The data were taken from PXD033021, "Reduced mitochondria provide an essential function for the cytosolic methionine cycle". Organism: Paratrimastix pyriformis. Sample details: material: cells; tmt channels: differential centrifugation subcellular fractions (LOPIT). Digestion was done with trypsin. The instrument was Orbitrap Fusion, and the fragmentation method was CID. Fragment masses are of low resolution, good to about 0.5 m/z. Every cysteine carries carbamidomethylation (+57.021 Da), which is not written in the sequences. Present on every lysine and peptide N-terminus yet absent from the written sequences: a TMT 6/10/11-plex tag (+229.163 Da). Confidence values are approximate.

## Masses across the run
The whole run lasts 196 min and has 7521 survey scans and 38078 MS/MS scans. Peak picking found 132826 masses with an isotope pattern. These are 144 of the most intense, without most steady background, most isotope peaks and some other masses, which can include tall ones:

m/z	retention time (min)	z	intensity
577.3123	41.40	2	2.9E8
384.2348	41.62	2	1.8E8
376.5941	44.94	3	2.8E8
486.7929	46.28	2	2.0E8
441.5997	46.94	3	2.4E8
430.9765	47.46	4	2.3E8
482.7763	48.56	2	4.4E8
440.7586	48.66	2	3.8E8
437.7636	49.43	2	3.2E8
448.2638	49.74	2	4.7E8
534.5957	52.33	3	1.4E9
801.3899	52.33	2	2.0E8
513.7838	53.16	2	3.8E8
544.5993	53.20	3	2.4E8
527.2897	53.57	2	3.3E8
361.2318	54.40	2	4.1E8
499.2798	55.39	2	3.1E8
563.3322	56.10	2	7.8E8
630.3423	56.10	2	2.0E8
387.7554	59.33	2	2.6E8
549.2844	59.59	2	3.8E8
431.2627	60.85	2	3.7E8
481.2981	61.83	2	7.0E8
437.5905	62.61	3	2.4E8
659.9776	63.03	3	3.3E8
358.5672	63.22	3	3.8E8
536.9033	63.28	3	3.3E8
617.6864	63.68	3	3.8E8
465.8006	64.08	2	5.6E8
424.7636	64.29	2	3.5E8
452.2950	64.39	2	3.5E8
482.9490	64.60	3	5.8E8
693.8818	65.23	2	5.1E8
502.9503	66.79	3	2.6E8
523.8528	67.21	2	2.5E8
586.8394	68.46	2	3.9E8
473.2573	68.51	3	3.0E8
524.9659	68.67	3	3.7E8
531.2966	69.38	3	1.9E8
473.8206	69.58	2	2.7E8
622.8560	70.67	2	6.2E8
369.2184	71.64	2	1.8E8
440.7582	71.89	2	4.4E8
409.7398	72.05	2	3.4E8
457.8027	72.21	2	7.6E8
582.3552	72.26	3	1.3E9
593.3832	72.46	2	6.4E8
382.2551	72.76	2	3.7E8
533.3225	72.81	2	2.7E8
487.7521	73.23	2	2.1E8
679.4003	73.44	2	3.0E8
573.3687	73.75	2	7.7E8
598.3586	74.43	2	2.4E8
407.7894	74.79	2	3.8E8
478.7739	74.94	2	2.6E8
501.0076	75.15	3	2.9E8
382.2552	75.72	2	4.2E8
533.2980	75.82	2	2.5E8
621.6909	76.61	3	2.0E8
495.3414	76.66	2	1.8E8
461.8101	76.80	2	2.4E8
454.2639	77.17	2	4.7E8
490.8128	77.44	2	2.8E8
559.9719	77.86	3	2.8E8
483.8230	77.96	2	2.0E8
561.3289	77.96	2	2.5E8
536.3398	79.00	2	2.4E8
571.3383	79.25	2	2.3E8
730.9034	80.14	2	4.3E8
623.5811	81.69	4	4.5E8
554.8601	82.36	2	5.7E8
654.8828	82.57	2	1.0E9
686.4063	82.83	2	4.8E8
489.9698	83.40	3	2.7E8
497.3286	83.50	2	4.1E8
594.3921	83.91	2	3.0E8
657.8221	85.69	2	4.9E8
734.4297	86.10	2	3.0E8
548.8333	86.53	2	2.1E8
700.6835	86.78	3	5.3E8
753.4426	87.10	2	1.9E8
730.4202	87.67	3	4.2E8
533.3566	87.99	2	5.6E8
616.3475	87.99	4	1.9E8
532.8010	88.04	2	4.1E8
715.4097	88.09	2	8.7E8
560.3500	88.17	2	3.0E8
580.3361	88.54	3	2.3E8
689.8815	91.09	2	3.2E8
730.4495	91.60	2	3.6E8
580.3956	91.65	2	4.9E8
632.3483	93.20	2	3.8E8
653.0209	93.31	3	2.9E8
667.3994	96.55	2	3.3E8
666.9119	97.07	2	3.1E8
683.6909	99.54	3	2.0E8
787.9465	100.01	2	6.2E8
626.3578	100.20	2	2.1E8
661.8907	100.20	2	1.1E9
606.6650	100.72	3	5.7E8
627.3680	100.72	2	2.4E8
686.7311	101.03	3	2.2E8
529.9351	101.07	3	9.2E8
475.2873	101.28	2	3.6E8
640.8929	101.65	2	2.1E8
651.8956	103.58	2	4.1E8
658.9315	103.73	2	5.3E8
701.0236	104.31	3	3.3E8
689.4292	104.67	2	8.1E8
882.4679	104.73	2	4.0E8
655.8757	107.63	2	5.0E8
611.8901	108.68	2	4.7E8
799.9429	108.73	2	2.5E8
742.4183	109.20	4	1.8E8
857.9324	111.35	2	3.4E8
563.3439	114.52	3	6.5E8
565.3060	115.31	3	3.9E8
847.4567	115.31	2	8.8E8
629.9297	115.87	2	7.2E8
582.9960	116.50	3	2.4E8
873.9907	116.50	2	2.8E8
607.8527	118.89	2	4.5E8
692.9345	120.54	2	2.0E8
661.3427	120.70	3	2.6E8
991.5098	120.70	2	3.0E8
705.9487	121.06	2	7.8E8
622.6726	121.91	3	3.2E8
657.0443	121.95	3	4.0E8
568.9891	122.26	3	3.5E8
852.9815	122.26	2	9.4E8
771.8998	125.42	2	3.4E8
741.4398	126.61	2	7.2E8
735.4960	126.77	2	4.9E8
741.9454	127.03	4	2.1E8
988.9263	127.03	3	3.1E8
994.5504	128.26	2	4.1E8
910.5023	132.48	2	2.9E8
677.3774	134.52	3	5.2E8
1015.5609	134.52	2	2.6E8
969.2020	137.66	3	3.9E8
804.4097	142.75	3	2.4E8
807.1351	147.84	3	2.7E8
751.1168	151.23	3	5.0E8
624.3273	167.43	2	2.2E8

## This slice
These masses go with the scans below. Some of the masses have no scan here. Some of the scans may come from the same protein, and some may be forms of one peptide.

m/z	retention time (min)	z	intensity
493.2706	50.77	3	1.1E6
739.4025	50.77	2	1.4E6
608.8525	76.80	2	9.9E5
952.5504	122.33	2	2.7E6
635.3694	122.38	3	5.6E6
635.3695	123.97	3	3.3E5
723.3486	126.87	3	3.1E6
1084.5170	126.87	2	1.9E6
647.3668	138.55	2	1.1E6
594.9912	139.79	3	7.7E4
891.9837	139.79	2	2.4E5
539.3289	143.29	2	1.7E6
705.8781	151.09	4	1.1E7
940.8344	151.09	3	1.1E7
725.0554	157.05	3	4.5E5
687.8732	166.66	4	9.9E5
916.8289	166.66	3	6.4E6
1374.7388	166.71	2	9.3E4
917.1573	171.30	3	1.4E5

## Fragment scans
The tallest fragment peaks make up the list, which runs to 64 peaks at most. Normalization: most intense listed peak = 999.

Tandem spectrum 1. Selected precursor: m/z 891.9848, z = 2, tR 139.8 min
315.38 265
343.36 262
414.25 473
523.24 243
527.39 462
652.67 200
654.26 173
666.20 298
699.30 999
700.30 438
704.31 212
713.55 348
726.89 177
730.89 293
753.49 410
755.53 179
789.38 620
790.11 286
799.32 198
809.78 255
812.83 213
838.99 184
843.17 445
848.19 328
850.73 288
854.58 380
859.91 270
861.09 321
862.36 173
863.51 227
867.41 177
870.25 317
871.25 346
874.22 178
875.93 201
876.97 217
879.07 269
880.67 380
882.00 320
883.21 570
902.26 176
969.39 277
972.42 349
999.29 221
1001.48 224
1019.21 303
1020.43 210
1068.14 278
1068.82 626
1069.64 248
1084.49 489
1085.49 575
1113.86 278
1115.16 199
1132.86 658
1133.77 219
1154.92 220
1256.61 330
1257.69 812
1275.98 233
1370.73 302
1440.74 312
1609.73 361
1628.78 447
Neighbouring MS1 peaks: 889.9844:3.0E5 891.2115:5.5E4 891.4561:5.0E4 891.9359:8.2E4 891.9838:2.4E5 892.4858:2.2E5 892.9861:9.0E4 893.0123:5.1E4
Candidate sequences:
1) LAIGDLATQYFADR (almost certain, 99%)
Protein: T-complex protein 1 subunit eta (PAPYR_10108, A0ABQ8U6R9)
Peak assignments:
315.38 265 a1
343.36 262 b1
414.25 473 b2
523.24 243 unknown
527.39 462 b3
652.67 200 unknown
654.26 173 y5-NH3
666.20 298 unknown
699.30 999 b5
700.30 438 b5 isotope
704.31 212 unknown
713.55 348 unknown
726.89 177 unknown
730.89 293 unknown
753.49 410 unknown
755.53 179 unknown
789.38 620 unknown
790.11 286 unknown
799.32 198 y6
809.78 255 unknown
812.83 213 unknown
838.99 184 unknown
843.17 445 unknown
848.19 328 unknown
850.73 288 unknown
854.58 380 unknown
859.91 270 unknown
861.09 321 unknown
862.36 173 unknown
863.51 227 unknown
867.41 177 unknown
870.25 317 unknown
871.25 346 unknown
874.22 178 unknown
875.93 201 unknown
876.97 217 unknown
879.07 269 unknown
880.67 380 unknown
882.00 320 unknown
883.21 570 p-H2O(2+)
902.26 176 unknown
969.39 277 unknown
972.42 349 unknown
999.29 221 unknown
1001.48 224 unknown
1019.21 303 unknown
1020.43 210 unknown
1068.14 278 unknown
1068.82 626 unknown
1069.64 248 unknown
1084.49 489 y9
1085.49 575 unknown
1113.86 278 unknown
1115.16 199 unknown
1132.86 658 unknown
1133.77 219 unknown
1154.92 220 unknown
1256.61 330 y11
1257.69 812 b10-H2O
1275.98 233 unknown
1370.73 302 unknown
1440.74 312 y13
1609.73 361 unknown
1628.78 447 unknown

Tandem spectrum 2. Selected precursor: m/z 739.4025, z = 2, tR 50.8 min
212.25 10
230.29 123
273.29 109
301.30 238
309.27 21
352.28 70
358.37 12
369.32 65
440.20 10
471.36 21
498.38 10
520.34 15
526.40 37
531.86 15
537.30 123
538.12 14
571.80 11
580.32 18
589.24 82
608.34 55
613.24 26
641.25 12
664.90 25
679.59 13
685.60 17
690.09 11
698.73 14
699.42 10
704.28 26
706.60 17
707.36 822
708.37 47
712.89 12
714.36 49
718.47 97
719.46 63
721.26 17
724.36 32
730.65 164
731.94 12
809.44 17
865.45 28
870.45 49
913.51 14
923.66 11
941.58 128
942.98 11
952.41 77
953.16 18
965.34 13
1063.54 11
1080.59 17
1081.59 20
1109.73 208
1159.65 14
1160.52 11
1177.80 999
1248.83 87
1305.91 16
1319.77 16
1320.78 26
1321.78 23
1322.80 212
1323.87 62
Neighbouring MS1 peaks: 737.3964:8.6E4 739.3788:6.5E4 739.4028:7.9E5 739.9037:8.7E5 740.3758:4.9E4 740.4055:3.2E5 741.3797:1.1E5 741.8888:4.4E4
Candidate sequences:
1) APQSEQAPAPPR (almost certain, 99%)
Protein: T-complex protein 1 subunit eta (PAPYR_10108, A0ABQ8U6R9)
Peak assignments:
212.25 10 unknown
230.29 123 unknown
273.29 109 a1
301.30 238 b1
309.27 21 unknown
352.28 70 y3-NH3
358.37 12 unknown
369.32 65 y3
440.20 10 unknown
471.36 21 unknown
498.38 10 unknown
520.34 15 unknown
526.40 37 b3
531.86 15 unknown
537.30 123 y5
538.12 14 y5 isotope
571.80 11 unknown
580.32 18 unknown
589.24 82 y11(2+)
608.34 55 y6
613.24 26 b4
641.25 12 unknown
664.90 25 unknown
679.59 13 unknown
685.60 17 unknown
690.09 11 unknown
698.73 14 unknown
699.42 10 unknown
704.28 26 unknown
706.60 17 unknown
707.36 822 unknown
708.37 47 unknown
712.89 12 unknown
714.36 49 a5
718.47 97 y7-H2O
719.46 63 unknown
721.26 17 unknown
724.36 32 b5-H2O
730.65 164 p-H2O(2+)
731.94 12 unknown
809.44 17 unknown
865.45 28 y8
870.45 49 b6
913.51 14 unknown
923.66 11 unknown
941.58 128 b7
942.98 11 unknown
952.41 77 y9
953.16 18 unknown
965.34 13 unknown
1063.54 11 unknown
1080.59 17 unknown
1081.59 20 unknown
1109.73 208 b9
1159.65 14 unknown
1160.52 11 unknown
1177.80 999 y11
1248.83 87 unknown
1305.91 16 unknown
1319.77 16 unknown
1320.78 26 unknown
1321.78 23 unknown
1322.80 212 unknown
1323.87 62 unknown

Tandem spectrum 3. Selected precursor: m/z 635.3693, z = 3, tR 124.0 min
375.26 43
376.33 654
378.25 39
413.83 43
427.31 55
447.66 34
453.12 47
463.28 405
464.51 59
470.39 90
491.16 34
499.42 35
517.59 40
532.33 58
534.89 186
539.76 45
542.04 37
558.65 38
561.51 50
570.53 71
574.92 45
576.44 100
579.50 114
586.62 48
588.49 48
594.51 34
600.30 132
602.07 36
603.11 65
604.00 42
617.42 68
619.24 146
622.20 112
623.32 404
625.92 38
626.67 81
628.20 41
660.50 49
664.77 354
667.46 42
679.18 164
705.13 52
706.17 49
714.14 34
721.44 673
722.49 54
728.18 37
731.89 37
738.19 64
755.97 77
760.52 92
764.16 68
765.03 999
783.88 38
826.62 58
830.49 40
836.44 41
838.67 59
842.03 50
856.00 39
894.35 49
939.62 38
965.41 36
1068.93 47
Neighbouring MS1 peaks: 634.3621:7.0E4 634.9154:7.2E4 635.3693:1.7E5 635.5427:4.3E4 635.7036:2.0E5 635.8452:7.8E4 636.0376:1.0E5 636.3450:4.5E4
Candidate sequences:
1) AVVAGAGAIEMELSK (almost certain, 99%)
Protein: T-complex protein 1 subunit eta (PAPYR_10108, A0ABQ8U6R9)
Peak assignments:
375.26 43 unknown
376.33 654 y1
378.25 39 unknown
413.83 43 unknown
427.31 55 unknown
447.66 34 unknown
453.12 47 unknown
463.28 405 y2
464.51 59 unknown
470.39 90 b9(2+)
491.16 34 unknown
499.42 35 b3
517.59 40 unknown
532.33 58 unknown
534.89 186 b10(2+)
539.76 45 unknown
542.04 37 unknown
558.65 38 unknown
561.51 50 unknown
570.53 71 b4
574.92 45 unknown
576.44 100 y3
579.50 114 unknown
586.62 48 unknown
588.49 48 unknown
594.51 34 unknown
600.30 132 b11(2+)
602.07 36 unknown
603.11 65 unknown
604.00 42 unknown
617.42 68 unknown
619.24 146 unknown
622.20 112 unknown
623.32 404 unknown
625.92 38 unknown
626.67 81 unknown
628.20 41 unknown
660.50 49 unknown
664.77 354 b12(2+)
667.46 42 unknown
679.18 164 unknown
705.13 52 unknown
706.17 49 unknown
714.14 34 unknown
721.44 673 b13(2+)
722.49 54 unknown
728.18 37 unknown
731.89 37 unknown
738.19 64 unknown
755.97 77 unknown
760.52 92 unknown
764.16 68 unknown
765.03 999 b14(2+)
783.88 38 unknown
826.62 58 b8
830.49 40 unknown
836.44 41 y5
838.67 59 unknown
842.03 50 unknown
856.00 39 unknown
894.35 49 unknown
939.62 38 b9
965.41 36 y6
1068.93 47 unknown

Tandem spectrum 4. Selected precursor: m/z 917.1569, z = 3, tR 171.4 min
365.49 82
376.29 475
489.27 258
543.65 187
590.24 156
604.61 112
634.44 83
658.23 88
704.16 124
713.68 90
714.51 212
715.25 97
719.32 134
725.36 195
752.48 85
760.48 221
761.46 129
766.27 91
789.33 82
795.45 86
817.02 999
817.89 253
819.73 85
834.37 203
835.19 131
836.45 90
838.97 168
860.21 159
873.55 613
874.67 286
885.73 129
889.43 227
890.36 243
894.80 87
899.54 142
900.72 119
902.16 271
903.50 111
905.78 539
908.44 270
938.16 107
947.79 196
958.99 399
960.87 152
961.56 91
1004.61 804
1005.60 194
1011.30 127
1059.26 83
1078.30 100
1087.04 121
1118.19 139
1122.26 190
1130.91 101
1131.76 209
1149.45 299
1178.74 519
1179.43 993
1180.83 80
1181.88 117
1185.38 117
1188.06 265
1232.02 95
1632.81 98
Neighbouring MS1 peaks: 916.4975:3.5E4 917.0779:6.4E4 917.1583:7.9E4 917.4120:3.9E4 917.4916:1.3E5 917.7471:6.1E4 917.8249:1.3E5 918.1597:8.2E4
Candidate sequences:
1) N[+0.9840]ALNAATEACCLILGIDETIK (about even, 55%)
2) NALN[+0.9840]AATEACCLILGIDETIK (less likely, 35%)
The site of the modification is ambiguous.
Protein: T-complex protein 1 subunit eta (PAPYR_10108, A0ABQ8U6R9)
Peak assignments under the best match:
365.49 82 unknown
376.29 475 y1
489.27 258 y2
543.65 187 unknown
590.24 156 y3
604.61 112 unknown
634.44 83 unknown
658.23 88 unknown
704.16 124 b11(2+)
713.68 90 unknown
714.51 212 b5
715.25 97 unknown
719.32 134 y4
725.36 195 unknown
752.48 85 y11(2+)
760.48 221 b12(2+)
761.46 129 unknown
766.27 91 unknown
789.33 82 unknown
795.45 86 unknown
817.02 999 b13(2+)
817.89 253 unknown
819.73 85 unknown
834.37 203 y5
835.19 131 y5 isotope
836.45 90 unknown
838.97 168 unknown
860.21 159 unknown
873.55 613 b14(2+)
874.67 286 unknown
885.73 129 unknown
889.43 227 unknown
890.36 243 unknown
894.80 87 unknown
899.54 142 unknown
900.72 119 unknown
902.16 271 b15(2+)
903.50 111 unknown
905.78 539 unknown
908.44 270 unknown
938.16 107 unknown
947.79 196 y6
958.99 399 b16(2+)
960.87 152 unknown
961.56 91 unknown
1004.61 804 y7
1005.60 194 y7 isotope
1011.30 127 unknown
1059.26 83 unknown
1078.30 100 unknown
1087.04 121 unknown
1118.19 139 unknown
1122.26 190 b19-H2O(2+)
1130.91 101 unknown
1131.76 209 unknown
1149.45 299 unknown
1178.74 519 b20-H2O(2+)
1179.43 993 unknown
1180.83 80 unknown
1181.88 117 unknown
1185.38 117 unknown
1188.06 265 b20(2+)
1232.02 95 unknown
1632.81 98 b13

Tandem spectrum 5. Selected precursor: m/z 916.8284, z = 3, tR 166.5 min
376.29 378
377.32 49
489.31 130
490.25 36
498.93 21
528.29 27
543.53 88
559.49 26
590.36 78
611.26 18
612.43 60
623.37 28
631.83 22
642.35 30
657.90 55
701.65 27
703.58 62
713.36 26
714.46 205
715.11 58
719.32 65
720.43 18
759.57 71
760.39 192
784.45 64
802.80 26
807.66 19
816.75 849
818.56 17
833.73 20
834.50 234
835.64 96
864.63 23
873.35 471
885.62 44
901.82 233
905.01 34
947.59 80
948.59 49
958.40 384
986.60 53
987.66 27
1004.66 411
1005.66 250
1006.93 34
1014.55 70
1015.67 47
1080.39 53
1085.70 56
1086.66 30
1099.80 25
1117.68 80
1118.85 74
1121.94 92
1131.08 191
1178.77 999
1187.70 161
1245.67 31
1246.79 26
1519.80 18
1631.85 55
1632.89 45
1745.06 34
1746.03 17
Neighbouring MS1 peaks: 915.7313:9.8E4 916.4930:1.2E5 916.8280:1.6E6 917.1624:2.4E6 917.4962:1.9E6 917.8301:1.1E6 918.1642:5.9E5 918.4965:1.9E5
Candidate sequences:
1) NALNAATEACCLILGIDETIK (almost certain, 99%)
Protein: T-complex protein 1 subunit eta (PAPYR_10108, A0ABQ8U6R9)
Peak assignments:
376.29 378 y1
377.32 49 y1 isotope
489.31 130 y2
490.25 36 y2 isotope
498.93 21 unknown
528.29 27 b3
543.53 88 b9(2+)
559.49 26 y8(2+)
590.36 78 y3
611.26 18 unknown
612.43 60 unknown
623.37 28 b10(2+)
631.83 22 unknown
642.35 30 b4
657.90 55 unknown
701.65 27 unknown
703.58 62 b11(2+)
713.36 26 b5
714.46 205 unknown
715.11 58 unknown
719.32 65 y4
720.43 18 y4 isotope
759.57 71 unknown
760.39 192 unknown
784.45 64 b6
802.80 26 unknown
807.66 19 unknown
816.75 849 b13(2+)
818.56 17 unknown
833.73 20 unknown
834.50 234 y5
835.64 96 y5 isotope
864.63 23 unknown
873.35 471 b14(2+)
885.62 44 b7
901.82 233 b15(2+)
905.01 34 unknown
947.59 80 y6
948.59 49 y6 isotope
958.40 384 b16(2+)
986.60 53 unknown
987.66 27 unknown
1004.66 411 y7
1005.66 250 y7 isotope
1006.93 34 unknown
1014.55 70 b8
1015.67 47 unknown
1080.39 53 unknown
1085.70 56 b9
1086.66 30 b9 isotope
1099.80 25 unknown
1117.68 80 y8
1118.85 74 unknown
1121.94 92 b19-H2O(2+) or b19-NH3(2+)
1131.08 191 unknown
1178.77 999 unknown
1187.70 161 unknown
1245.67 31 b10
1246.79 26 b10 isotope
1519.80 18 unknown
1631.85 55 b13
1632.89 45 b13 isotope
1745.06 34 unknown
1746.03 17 unknown

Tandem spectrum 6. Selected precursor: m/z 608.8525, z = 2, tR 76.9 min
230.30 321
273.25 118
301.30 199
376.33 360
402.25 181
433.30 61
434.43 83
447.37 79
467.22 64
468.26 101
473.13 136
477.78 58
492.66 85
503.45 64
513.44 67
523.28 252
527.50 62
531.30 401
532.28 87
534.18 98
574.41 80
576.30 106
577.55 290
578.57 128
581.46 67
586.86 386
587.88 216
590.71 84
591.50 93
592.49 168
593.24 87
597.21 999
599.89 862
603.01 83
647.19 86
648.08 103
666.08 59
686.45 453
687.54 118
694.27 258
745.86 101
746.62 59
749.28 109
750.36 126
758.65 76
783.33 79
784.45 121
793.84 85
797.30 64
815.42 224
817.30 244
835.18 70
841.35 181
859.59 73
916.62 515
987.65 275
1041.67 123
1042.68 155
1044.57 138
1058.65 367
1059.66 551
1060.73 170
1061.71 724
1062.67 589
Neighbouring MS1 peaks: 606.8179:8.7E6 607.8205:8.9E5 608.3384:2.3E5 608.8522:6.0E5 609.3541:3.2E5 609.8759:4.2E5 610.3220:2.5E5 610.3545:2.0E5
Candidate sequences:
1) ATQREVQR (more likely than not, 75%)
2) something unlisted (less likely, 25%)
Protein: Uncharacterized protein (PAPYR_9229, A0ABQ8UBE7), if the peptide is right
Peak assignments:
230.30 321 unknown
273.25 118 a1
301.30 199 b1
376.33 360 unknown
402.25 181 y3 or b2
433.30 61 unknown
434.43 83 unknown
447.37 79 unknown
467.22 64 unknown
468.26 101 unknown
473.13 136 unknown
477.78 58 unknown
492.66 85 unknown
503.45 64 unknown
513.44 67 unknown
523.28 252 unknown
527.50 62 unknown
531.30 401 y4
532.28 87 y4 isotope
534.18 98 unknown
574.41 80 unknown
576.30 106 unknown
577.55 290 unknown
578.57 128 unknown
581.46 67 unknown
586.86 386 unknown
587.88 216 unknown
590.71 84 unknown
591.50 93 unknown
592.49 168 unknown
593.24 87 unknown
597.21 999 unknown
599.89 862 p-H2O(2+)
603.01 83 unknown
647.19 86 unknown
648.08 103 unknown
666.08 59 unknown
686.45 453 b4
687.54 118 unknown
694.27 258 unknown
745.86 101 unknown
746.62 59 unknown
749.28 109 unknown
750.36 126 unknown
758.65 76 unknown
783.33 79 unknown
784.45 121 unknown
793.84 85 unknown
797.30 64 unknown
815.42 224 y6 or b5
817.30 244 unknown
835.18 70 unknown
841.35 181 unknown
859.59 73 unknown
916.62 515 y7
987.65 275 unknown
1041.67 123 unknown
1042.68 155 b7
1044.57 138 unknown
1058.65 367 unknown
1059.66 551 unknown
1060.73 170 unknown
1061.71 724 unknown
1062.67 589 unknown

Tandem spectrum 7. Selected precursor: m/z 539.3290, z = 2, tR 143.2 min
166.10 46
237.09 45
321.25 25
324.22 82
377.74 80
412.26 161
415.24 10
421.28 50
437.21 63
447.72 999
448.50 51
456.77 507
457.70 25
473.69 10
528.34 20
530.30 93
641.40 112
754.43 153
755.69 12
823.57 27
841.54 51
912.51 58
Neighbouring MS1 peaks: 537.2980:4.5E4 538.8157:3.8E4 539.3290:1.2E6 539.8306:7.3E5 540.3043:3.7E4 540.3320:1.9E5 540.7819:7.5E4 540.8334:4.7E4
Candidate sequences:
1) GQLIISAF (almost certain, 99%)
Protein: T-complex protein 1 subunit eta (PAPYR_10108, A0ABQ8U6R9)
Peak assignments:
166.10 46 y1
237.09 45 y2
321.25 25 unknown
324.22 82 y3
377.74 80 unknown
412.26 161 unknown
415.24 10 b2
421.28 50 unknown
437.21 63 y4
447.72 999 unknown
448.50 51 unknown
456.77 507 unknown
457.70 25 unknown
473.69 10 unknown
528.34 20 b3
530.30 93 p-H2O(2+)
641.40 112 b4
754.43 153 b5
755.69 12 unknown
823.57 27 b6-H2O
841.54 51 b6
912.51 58 b7

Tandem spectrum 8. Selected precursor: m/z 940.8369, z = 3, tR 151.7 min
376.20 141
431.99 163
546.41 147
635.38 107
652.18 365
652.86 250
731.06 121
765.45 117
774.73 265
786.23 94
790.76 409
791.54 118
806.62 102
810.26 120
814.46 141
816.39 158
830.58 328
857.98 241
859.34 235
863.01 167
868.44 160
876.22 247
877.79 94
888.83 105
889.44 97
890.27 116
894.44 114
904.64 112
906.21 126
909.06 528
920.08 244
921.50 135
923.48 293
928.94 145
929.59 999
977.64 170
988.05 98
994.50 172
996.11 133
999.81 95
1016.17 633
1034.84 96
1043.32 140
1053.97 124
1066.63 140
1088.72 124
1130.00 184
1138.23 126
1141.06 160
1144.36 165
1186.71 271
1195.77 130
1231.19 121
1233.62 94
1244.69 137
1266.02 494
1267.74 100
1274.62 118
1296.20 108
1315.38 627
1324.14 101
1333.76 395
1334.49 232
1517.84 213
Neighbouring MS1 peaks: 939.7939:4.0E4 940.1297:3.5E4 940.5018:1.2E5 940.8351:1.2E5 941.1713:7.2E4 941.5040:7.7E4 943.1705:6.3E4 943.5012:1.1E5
Candidate sequences:
1) MAVEAVQSLDEDLREDMIGIK (highly likely, 95%)
Protein: T-complex protein 1 subunit eta (PAPYR_10108, A0ABQ8U6R9)
Peak assignments:
376.20 141 y1
431.99 163 unknown
546.41 147 y3
635.38 107 unknown
652.18 365 unknown
652.86 250 unknown
731.06 121 unknown
765.45 117 unknown
774.73 265 y11(2+)
786.23 94 unknown
790.76 409 y5
791.54 118 unknown
806.62 102 unknown
810.26 120 unknown
814.46 141 unknown
816.39 158 b13(2+)
830.58 328 b6
857.98 241 unknown
859.34 235 unknown
863.01 167 unknown
868.44 160 unknown
876.22 247 unknown
877.79 94 unknown
888.83 105 y13(2+)
889.44 97 unknown
890.27 116 unknown
894.44 114 b14(2+)
904.64 112 unknown
906.21 126 unknown
909.06 528 unknown
920.08 244 unknown
921.50 135 unknown
923.48 293 unknown
928.94 145 unknown
929.59 999 unknown
977.64 170 unknown
988.05 98 unknown
994.50 172 unknown
996.11 133 y15(2+)
999.81 95 unknown
1016.17 633 b16(2+)
1034.84 96 y7
1043.32 140 unknown
1053.97 124 unknown
1066.63 140 unknown
1088.72 124 unknown
1130.00 184 unknown
1138.23 126 b18(2+)
1141.06 160 unknown
1144.36 165 unknown
1186.71 271 unknown
1195.77 130 unknown
1231.19 121 unknown
1233.62 94 unknown
1244.69 137 unknown
1266.02 494 unknown
1267.74 100 unknown
1274.62 118 unknown
1296.20 108 unknown
1315.38 627 unknown
1324.14 101 unknown
1333.76 395 unknown
1334.49 232 unknown
1517.84 213 b12

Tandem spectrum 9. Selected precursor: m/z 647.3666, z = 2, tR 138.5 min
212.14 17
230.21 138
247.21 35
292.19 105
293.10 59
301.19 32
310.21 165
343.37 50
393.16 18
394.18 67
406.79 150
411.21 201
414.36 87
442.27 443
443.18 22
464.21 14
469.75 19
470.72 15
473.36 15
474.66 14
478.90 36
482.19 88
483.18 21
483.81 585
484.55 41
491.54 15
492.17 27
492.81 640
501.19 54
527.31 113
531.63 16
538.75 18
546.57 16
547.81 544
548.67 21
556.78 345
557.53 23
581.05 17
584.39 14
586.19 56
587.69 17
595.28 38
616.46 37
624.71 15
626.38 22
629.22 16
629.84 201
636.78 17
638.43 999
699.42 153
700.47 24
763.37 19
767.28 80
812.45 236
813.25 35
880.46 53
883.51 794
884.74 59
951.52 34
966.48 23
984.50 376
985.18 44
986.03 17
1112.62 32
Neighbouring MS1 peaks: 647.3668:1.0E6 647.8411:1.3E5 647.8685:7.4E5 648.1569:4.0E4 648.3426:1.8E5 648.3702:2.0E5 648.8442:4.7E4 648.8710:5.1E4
Relative to scan 1, this peptide measures about 489.24 Da lighter. Shared peaks include scan 1's b1, b2, b3 and b5. Shifted by that mass: that scan's y6 to 310.21 (y2 here), y9 to 595.28 (y5 here), y11 to 767.28 (y7 here), y13 to 951.52 (y9 here).
Candidate sequences:
1) LAIGDLATQY (almost certain, 99%)
Protein: T-complex protein 1 subunit eta (PAPYR_10108, A0ABQ8U6R9)
Peak assignments:
212.14 17 unknown
230.21 138 unknown
247.21 35 unknown
292.19 105 y2-H2O
293.10 59 unknown
301.19 32 unknown
310.21 165 y2
343.37 50 b1
393.16 18 unknown
394.18 67 y3-NH3
406.79 150 unknown
411.21 201 y3
414.36 87 b2
442.27 443 unknown
443.18 22 unknown
464.21 14 unknown
469.75 19 unknown
470.72 15 unknown
473.36 15 unknown
474.66 14 unknown
478.90 36 unknown
482.19 88 y4
483.18 21 y4 isotope
483.81 585 unknown
484.55 41 unknown
491.54 15 unknown
492.17 27 unknown
492.81 640 unknown
501.19 54 unknown
527.31 113 b3
531.63 16 unknown
538.75 18 unknown
546.57 16 unknown
547.81 544 unknown
548.67 21 unknown
556.78 345 unknown
557.53 23 unknown
581.05 17 unknown
584.39 14 b4
586.19 56 unknown
587.69 17 unknown
595.28 38 y5
616.46 37 unknown
624.71 15 unknown
626.38 22 unknown
629.22 16 unknown
629.84 201 unknown
636.78 17 unknown
638.43 999 p-H2O(2+)
699.42 153 b5
700.47 24 b5 isotope
763.37 19 unknown
767.28 80 y7
812.45 236 b6
813.25 35 b6 isotope
880.46 53 y8
883.51 794 b7
884.74 59 unknown
951.52 34 y9
966.48 23 b8-H2O
984.50 376 b8
985.18 44 unknown
986.03 17 unknown
1112.62 32 b9

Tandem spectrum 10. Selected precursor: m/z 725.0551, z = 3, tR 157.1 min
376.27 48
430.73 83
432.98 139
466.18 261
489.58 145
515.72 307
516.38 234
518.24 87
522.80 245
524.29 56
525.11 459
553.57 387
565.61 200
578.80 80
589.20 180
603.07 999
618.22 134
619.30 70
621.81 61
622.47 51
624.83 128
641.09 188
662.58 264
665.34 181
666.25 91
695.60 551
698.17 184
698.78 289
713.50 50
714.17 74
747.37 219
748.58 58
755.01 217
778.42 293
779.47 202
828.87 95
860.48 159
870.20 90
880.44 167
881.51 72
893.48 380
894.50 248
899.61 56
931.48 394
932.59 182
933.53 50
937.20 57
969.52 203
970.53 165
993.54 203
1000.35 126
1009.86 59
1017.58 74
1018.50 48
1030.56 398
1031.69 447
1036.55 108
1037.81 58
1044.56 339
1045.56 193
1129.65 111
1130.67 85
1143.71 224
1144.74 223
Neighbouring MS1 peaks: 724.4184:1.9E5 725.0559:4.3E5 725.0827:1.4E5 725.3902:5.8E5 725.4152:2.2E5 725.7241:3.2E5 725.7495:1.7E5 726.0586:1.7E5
Candidate sequences:
1) ICDELALVHDLFTIER (almost certain, 99%)
Protein: Sugar O-acetyltransferase (PAPYR_2630, A0ABQ8URL5)
Peak assignments:
376.27 48 unknown
430.73 83 unknown
432.98 139 unknown
466.18 261 unknown
489.58 145 unknown
515.72 307 y8(2+)
516.38 234 unknown
518.24 87 y4
522.80 245 unknown
524.29 56 unknown
525.11 459 unknown
553.57 387 unknown
565.61 200 y9(2+)
578.80 80 unknown
589.20 180 unknown
603.07 999 unknown
618.22 134 b3
619.30 70 b3 isotope
621.81 61 y10(2+)
622.47 51 unknown
624.83 128 unknown
641.09 188 b9(2+)
662.58 264 unknown
665.34 181 y5
666.25 91 y5 isotope
695.60 551 unknown
698.17 184 unknown
698.78 289 unknown
713.50 50 unknown
714.17 74 y12(2+)
747.37 219 b4
748.58 58 unknown
755.01 217 b11(2+)
778.42 293 y6
779.47 202 unknown
828.87 95 unknown
860.48 159 b5
870.20 90 b13-H2O(2+)
880.44 167 unknown
881.51 72 unknown
893.48 380 y7
894.50 248 y7 isotope
899.61 56 unknown
931.48 394 b6
932.59 182 b6 isotope
933.53 50 unknown
937.20 57 unknown
969.52 203 unknown
970.53 165 unknown
993.54 203 unknown
1000.35 126 b15(2+)
1009.86 59 unknown
1017.58 74 unknown
1018.50 48 unknown
1030.56 398 y8
1031.69 447 unknown
1036.55 108 unknown
1037.81 58 unknown
1044.56 339 b7
1045.56 193 b7 isotope
1129.65 111 y9
1130.67 85 y9 isotope
1143.71 224 b8
1144.74 223 unknown

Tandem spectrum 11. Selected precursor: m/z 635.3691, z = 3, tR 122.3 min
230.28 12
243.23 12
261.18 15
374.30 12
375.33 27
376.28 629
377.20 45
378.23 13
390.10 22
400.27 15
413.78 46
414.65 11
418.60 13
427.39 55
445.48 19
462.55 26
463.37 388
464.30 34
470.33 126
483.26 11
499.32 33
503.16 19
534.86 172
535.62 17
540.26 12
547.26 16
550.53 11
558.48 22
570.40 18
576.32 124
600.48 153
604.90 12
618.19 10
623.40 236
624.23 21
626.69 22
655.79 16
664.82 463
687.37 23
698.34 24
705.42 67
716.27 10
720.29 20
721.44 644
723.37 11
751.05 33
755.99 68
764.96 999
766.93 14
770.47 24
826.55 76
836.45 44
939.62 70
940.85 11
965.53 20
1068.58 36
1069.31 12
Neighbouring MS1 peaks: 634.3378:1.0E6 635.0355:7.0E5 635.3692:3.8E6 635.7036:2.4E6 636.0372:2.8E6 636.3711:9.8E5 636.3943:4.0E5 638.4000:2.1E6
Same precursor as scan 3, but 2 min earlier. Recurring here: that scan's b11(2+), b12(2+), b13(2+), b14(2+), y1, y2, y3 and y5.
Candidate sequences:
1) AVVAGAGAIEMELSK (almost certain, 99%)
Protein: T-complex protein 1 subunit eta (PAPYR_10108, A0ABQ8U6R9)
Peak assignments:
230.28 12 unknown
243.23 12 unknown
261.18 15 unknown
374.30 12 unknown
375.33 27 unknown
376.28 629 y1
377.20 45 y1 isotope
378.23 13 unknown
390.10 22 unknown
400.27 15 unknown
413.78 46 b8(2+)
414.65 11 unknown
418.60 13 unknown
427.39 55 unknown
445.48 19 unknown
462.55 26 unknown
463.37 388 y2
464.30 34 y2 isotope
470.33 126 b9(2+)
483.26 11 unknown
499.32 33 b3
503.16 19 unknown
534.86 172 b10(2+)
535.62 17 unknown
540.26 12 unknown
547.26 16 unknown
550.53 11 unknown
558.48 22 unknown
570.40 18 unknown
576.32 124 y3
600.48 153 b11(2+)
604.90 12 unknown
618.19 10 unknown
623.40 236 unknown
624.23 21 unknown
626.69 22 unknown
655.79 16 unknown
664.82 463 b12(2+)
687.37 23 y4-H2O
698.34 24 b6
705.42 67 y4
716.27 10 unknown
720.29 20 unknown
721.44 644 b13(2+)
723.37 11 unknown
751.05 33 unknown
755.99 68 b14-H2O(2+)
764.96 999 b14(2+)
766.93 14 unknown
770.47 24 unknown
826.55 76 b8
836.45 44 y5
939.62 70 b9
940.85 11 unknown
965.53 20 unknown
1068.58 36 b10
1069.31 12 unknown

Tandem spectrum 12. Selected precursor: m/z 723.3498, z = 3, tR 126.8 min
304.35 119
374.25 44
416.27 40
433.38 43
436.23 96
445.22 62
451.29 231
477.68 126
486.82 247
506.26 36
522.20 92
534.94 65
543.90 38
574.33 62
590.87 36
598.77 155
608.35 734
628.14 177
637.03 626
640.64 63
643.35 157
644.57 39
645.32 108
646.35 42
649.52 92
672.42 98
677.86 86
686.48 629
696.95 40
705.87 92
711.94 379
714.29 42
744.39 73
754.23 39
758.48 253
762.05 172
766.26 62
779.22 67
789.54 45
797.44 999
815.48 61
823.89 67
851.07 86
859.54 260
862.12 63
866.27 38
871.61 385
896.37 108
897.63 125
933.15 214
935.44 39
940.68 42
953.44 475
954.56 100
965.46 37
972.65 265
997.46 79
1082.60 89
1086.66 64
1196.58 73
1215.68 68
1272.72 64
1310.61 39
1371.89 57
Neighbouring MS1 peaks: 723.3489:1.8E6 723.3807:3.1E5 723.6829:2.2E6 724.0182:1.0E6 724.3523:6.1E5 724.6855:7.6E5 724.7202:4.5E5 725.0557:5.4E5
Candidate sequences:
1) WAGVDITNEGVCDAFER (almost certain, 99%)
Protein: T-complex protein 1 subunit eta (PAPYR_10108, A0ABQ8U6R9)
Peak assignments:
304.35 119 y2
374.25 44 unknown
416.27 40 b1
433.38 43 y3-H2O
436.23 96 unknown
445.22 62 unknown
451.29 231 y3
477.68 126 y8(2+)
486.82 247 b7(2+)
506.26 36 unknown
522.20 92 y4
534.94 65 b8-H2O(2+)
543.90 38 b8(2+)
574.33 62 unknown
590.87 36 unknown
598.77 155 y10(2+)
608.35 734 b9(2+)
628.14 177 b10-H2O(2+)
637.03 626 b10(2+)
640.64 63 unknown
643.35 157 b4
644.57 39 unknown
645.32 108 unknown
646.35 42 unknown
649.52 92 y11(2+)
672.42 98 unknown
677.86 86 unknown
686.48 629 b11(2+)
696.95 40 y12-H2O(2+)
705.87 92 y12(2+)
711.94 379 unknown
714.29 42 unknown
744.39 73 unknown
754.23 39 unknown
758.48 253 b5
762.05 172 unknown
766.26 62 unknown
779.22 67 unknown
789.54 45 unknown
797.44 999 y6
815.48 61 unknown
823.89 67 b13(2+)
851.07 86 unknown
859.54 260 b14(2+)
862.12 63 unknown
866.27 38 unknown
871.61 385 b6
896.37 108 y7
897.63 125 unknown
933.15 214 b15(2+)
935.44 39 y8-H2O
940.68 42 unknown
953.44 475 y8
954.56 100 unknown
965.46 37 unknown
972.65 265 b7
997.46 79 b16(2+)
1082.60 89 y9
1086.66 64 b8
1196.58 73 y10
1215.68 68 b9
1272.72 64 b10
1310.61 39 unknown
1371.89 57 b11

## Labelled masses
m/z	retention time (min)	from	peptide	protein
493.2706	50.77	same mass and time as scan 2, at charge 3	APQSEQAPAPPR	T-complex protein 1 subunit eta (A0ABQ8U6R9)
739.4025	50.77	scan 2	APQSEQAPAPPR	T-complex protein 1 subunit eta (A0ABQ8U6R9)
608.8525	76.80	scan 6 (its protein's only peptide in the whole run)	ATQREVQR (uncertain)	Uncharacterized protein (A0ABQ8UBE7), if the peptide is right (rests on one peptide)
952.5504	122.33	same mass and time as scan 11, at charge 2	AVVAGAGAIEMELSK	T-complex protein 1 subunit eta (A0ABQ8U6R9)
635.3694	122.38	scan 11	AVVAGAGAIEMELSK	T-complex protein 1 subunit eta (A0ABQ8U6R9)
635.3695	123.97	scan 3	AVVAGAGAIEMELSK	T-complex protein 1 subunit eta (A0ABQ8U6R9)
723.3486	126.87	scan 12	WAGVDITNEGVCDAFER	T-complex protein 1 subunit eta (A0ABQ8U6R9)
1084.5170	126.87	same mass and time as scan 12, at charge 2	WAGVDITNEGVCDAFER	T-complex protein 1 subunit eta (A0ABQ8U6R9)
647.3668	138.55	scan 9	LAIGDLATQY	T-complex protein 1 subunit eta (A0ABQ8U6R9)
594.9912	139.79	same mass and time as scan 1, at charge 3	LAIGDLATQYFADR	T-complex protein 1 subunit eta (A0ABQ8U6R9)
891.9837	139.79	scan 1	LAIGDLATQYFADR	T-complex protein 1 subunit eta (A0ABQ8U6R9)
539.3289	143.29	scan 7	GQLIISAF	T-complex protein 1 subunit eta (A0ABQ8U6R9)
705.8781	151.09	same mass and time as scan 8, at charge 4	MAVEAVQSLDEDLREDMIGIK	T-complex protein 1 subunit eta (A0ABQ8U6R9)
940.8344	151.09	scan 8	MAVEAVQSLDEDLREDMIGIK	T-complex protein 1 subunit eta (A0ABQ8U6R9)
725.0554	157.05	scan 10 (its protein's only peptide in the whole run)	ICDELALVHDLFTIER	Sugar O-acetyltransferase (A0ABQ8URL5) (rests on one peptide)
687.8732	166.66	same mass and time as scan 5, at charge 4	NALNAATEACCLILGIDETIK	T-complex protein 1 subunit eta (A0ABQ8U6R9)
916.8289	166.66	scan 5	NALNAATEACCLILGIDETIK	T-complex protein 1 subunit eta (A0ABQ8U6R9)
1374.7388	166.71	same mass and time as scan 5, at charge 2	NALNAATEACCLILGIDETIK	T-complex protein 1 subunit eta (A0ABQ8U6R9)
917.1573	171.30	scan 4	N[+0.9840]ALNAATEACCLILGIDETIK (site uncertain)	T-complex protein 1 subunit eta (A0ABQ8U6R9)

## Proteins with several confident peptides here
- Scans 1, 2, 3, 4, 5, 7, 8, 9, 11 and 12: 8 peptides of T-complex protein 1 subunit eta (PAPYR_10108, A0ABQ8U6R9). These scans cover residues 156-176, 271-284, 382-396, 409-416, 452-468 and 479-511 of its 537 residues.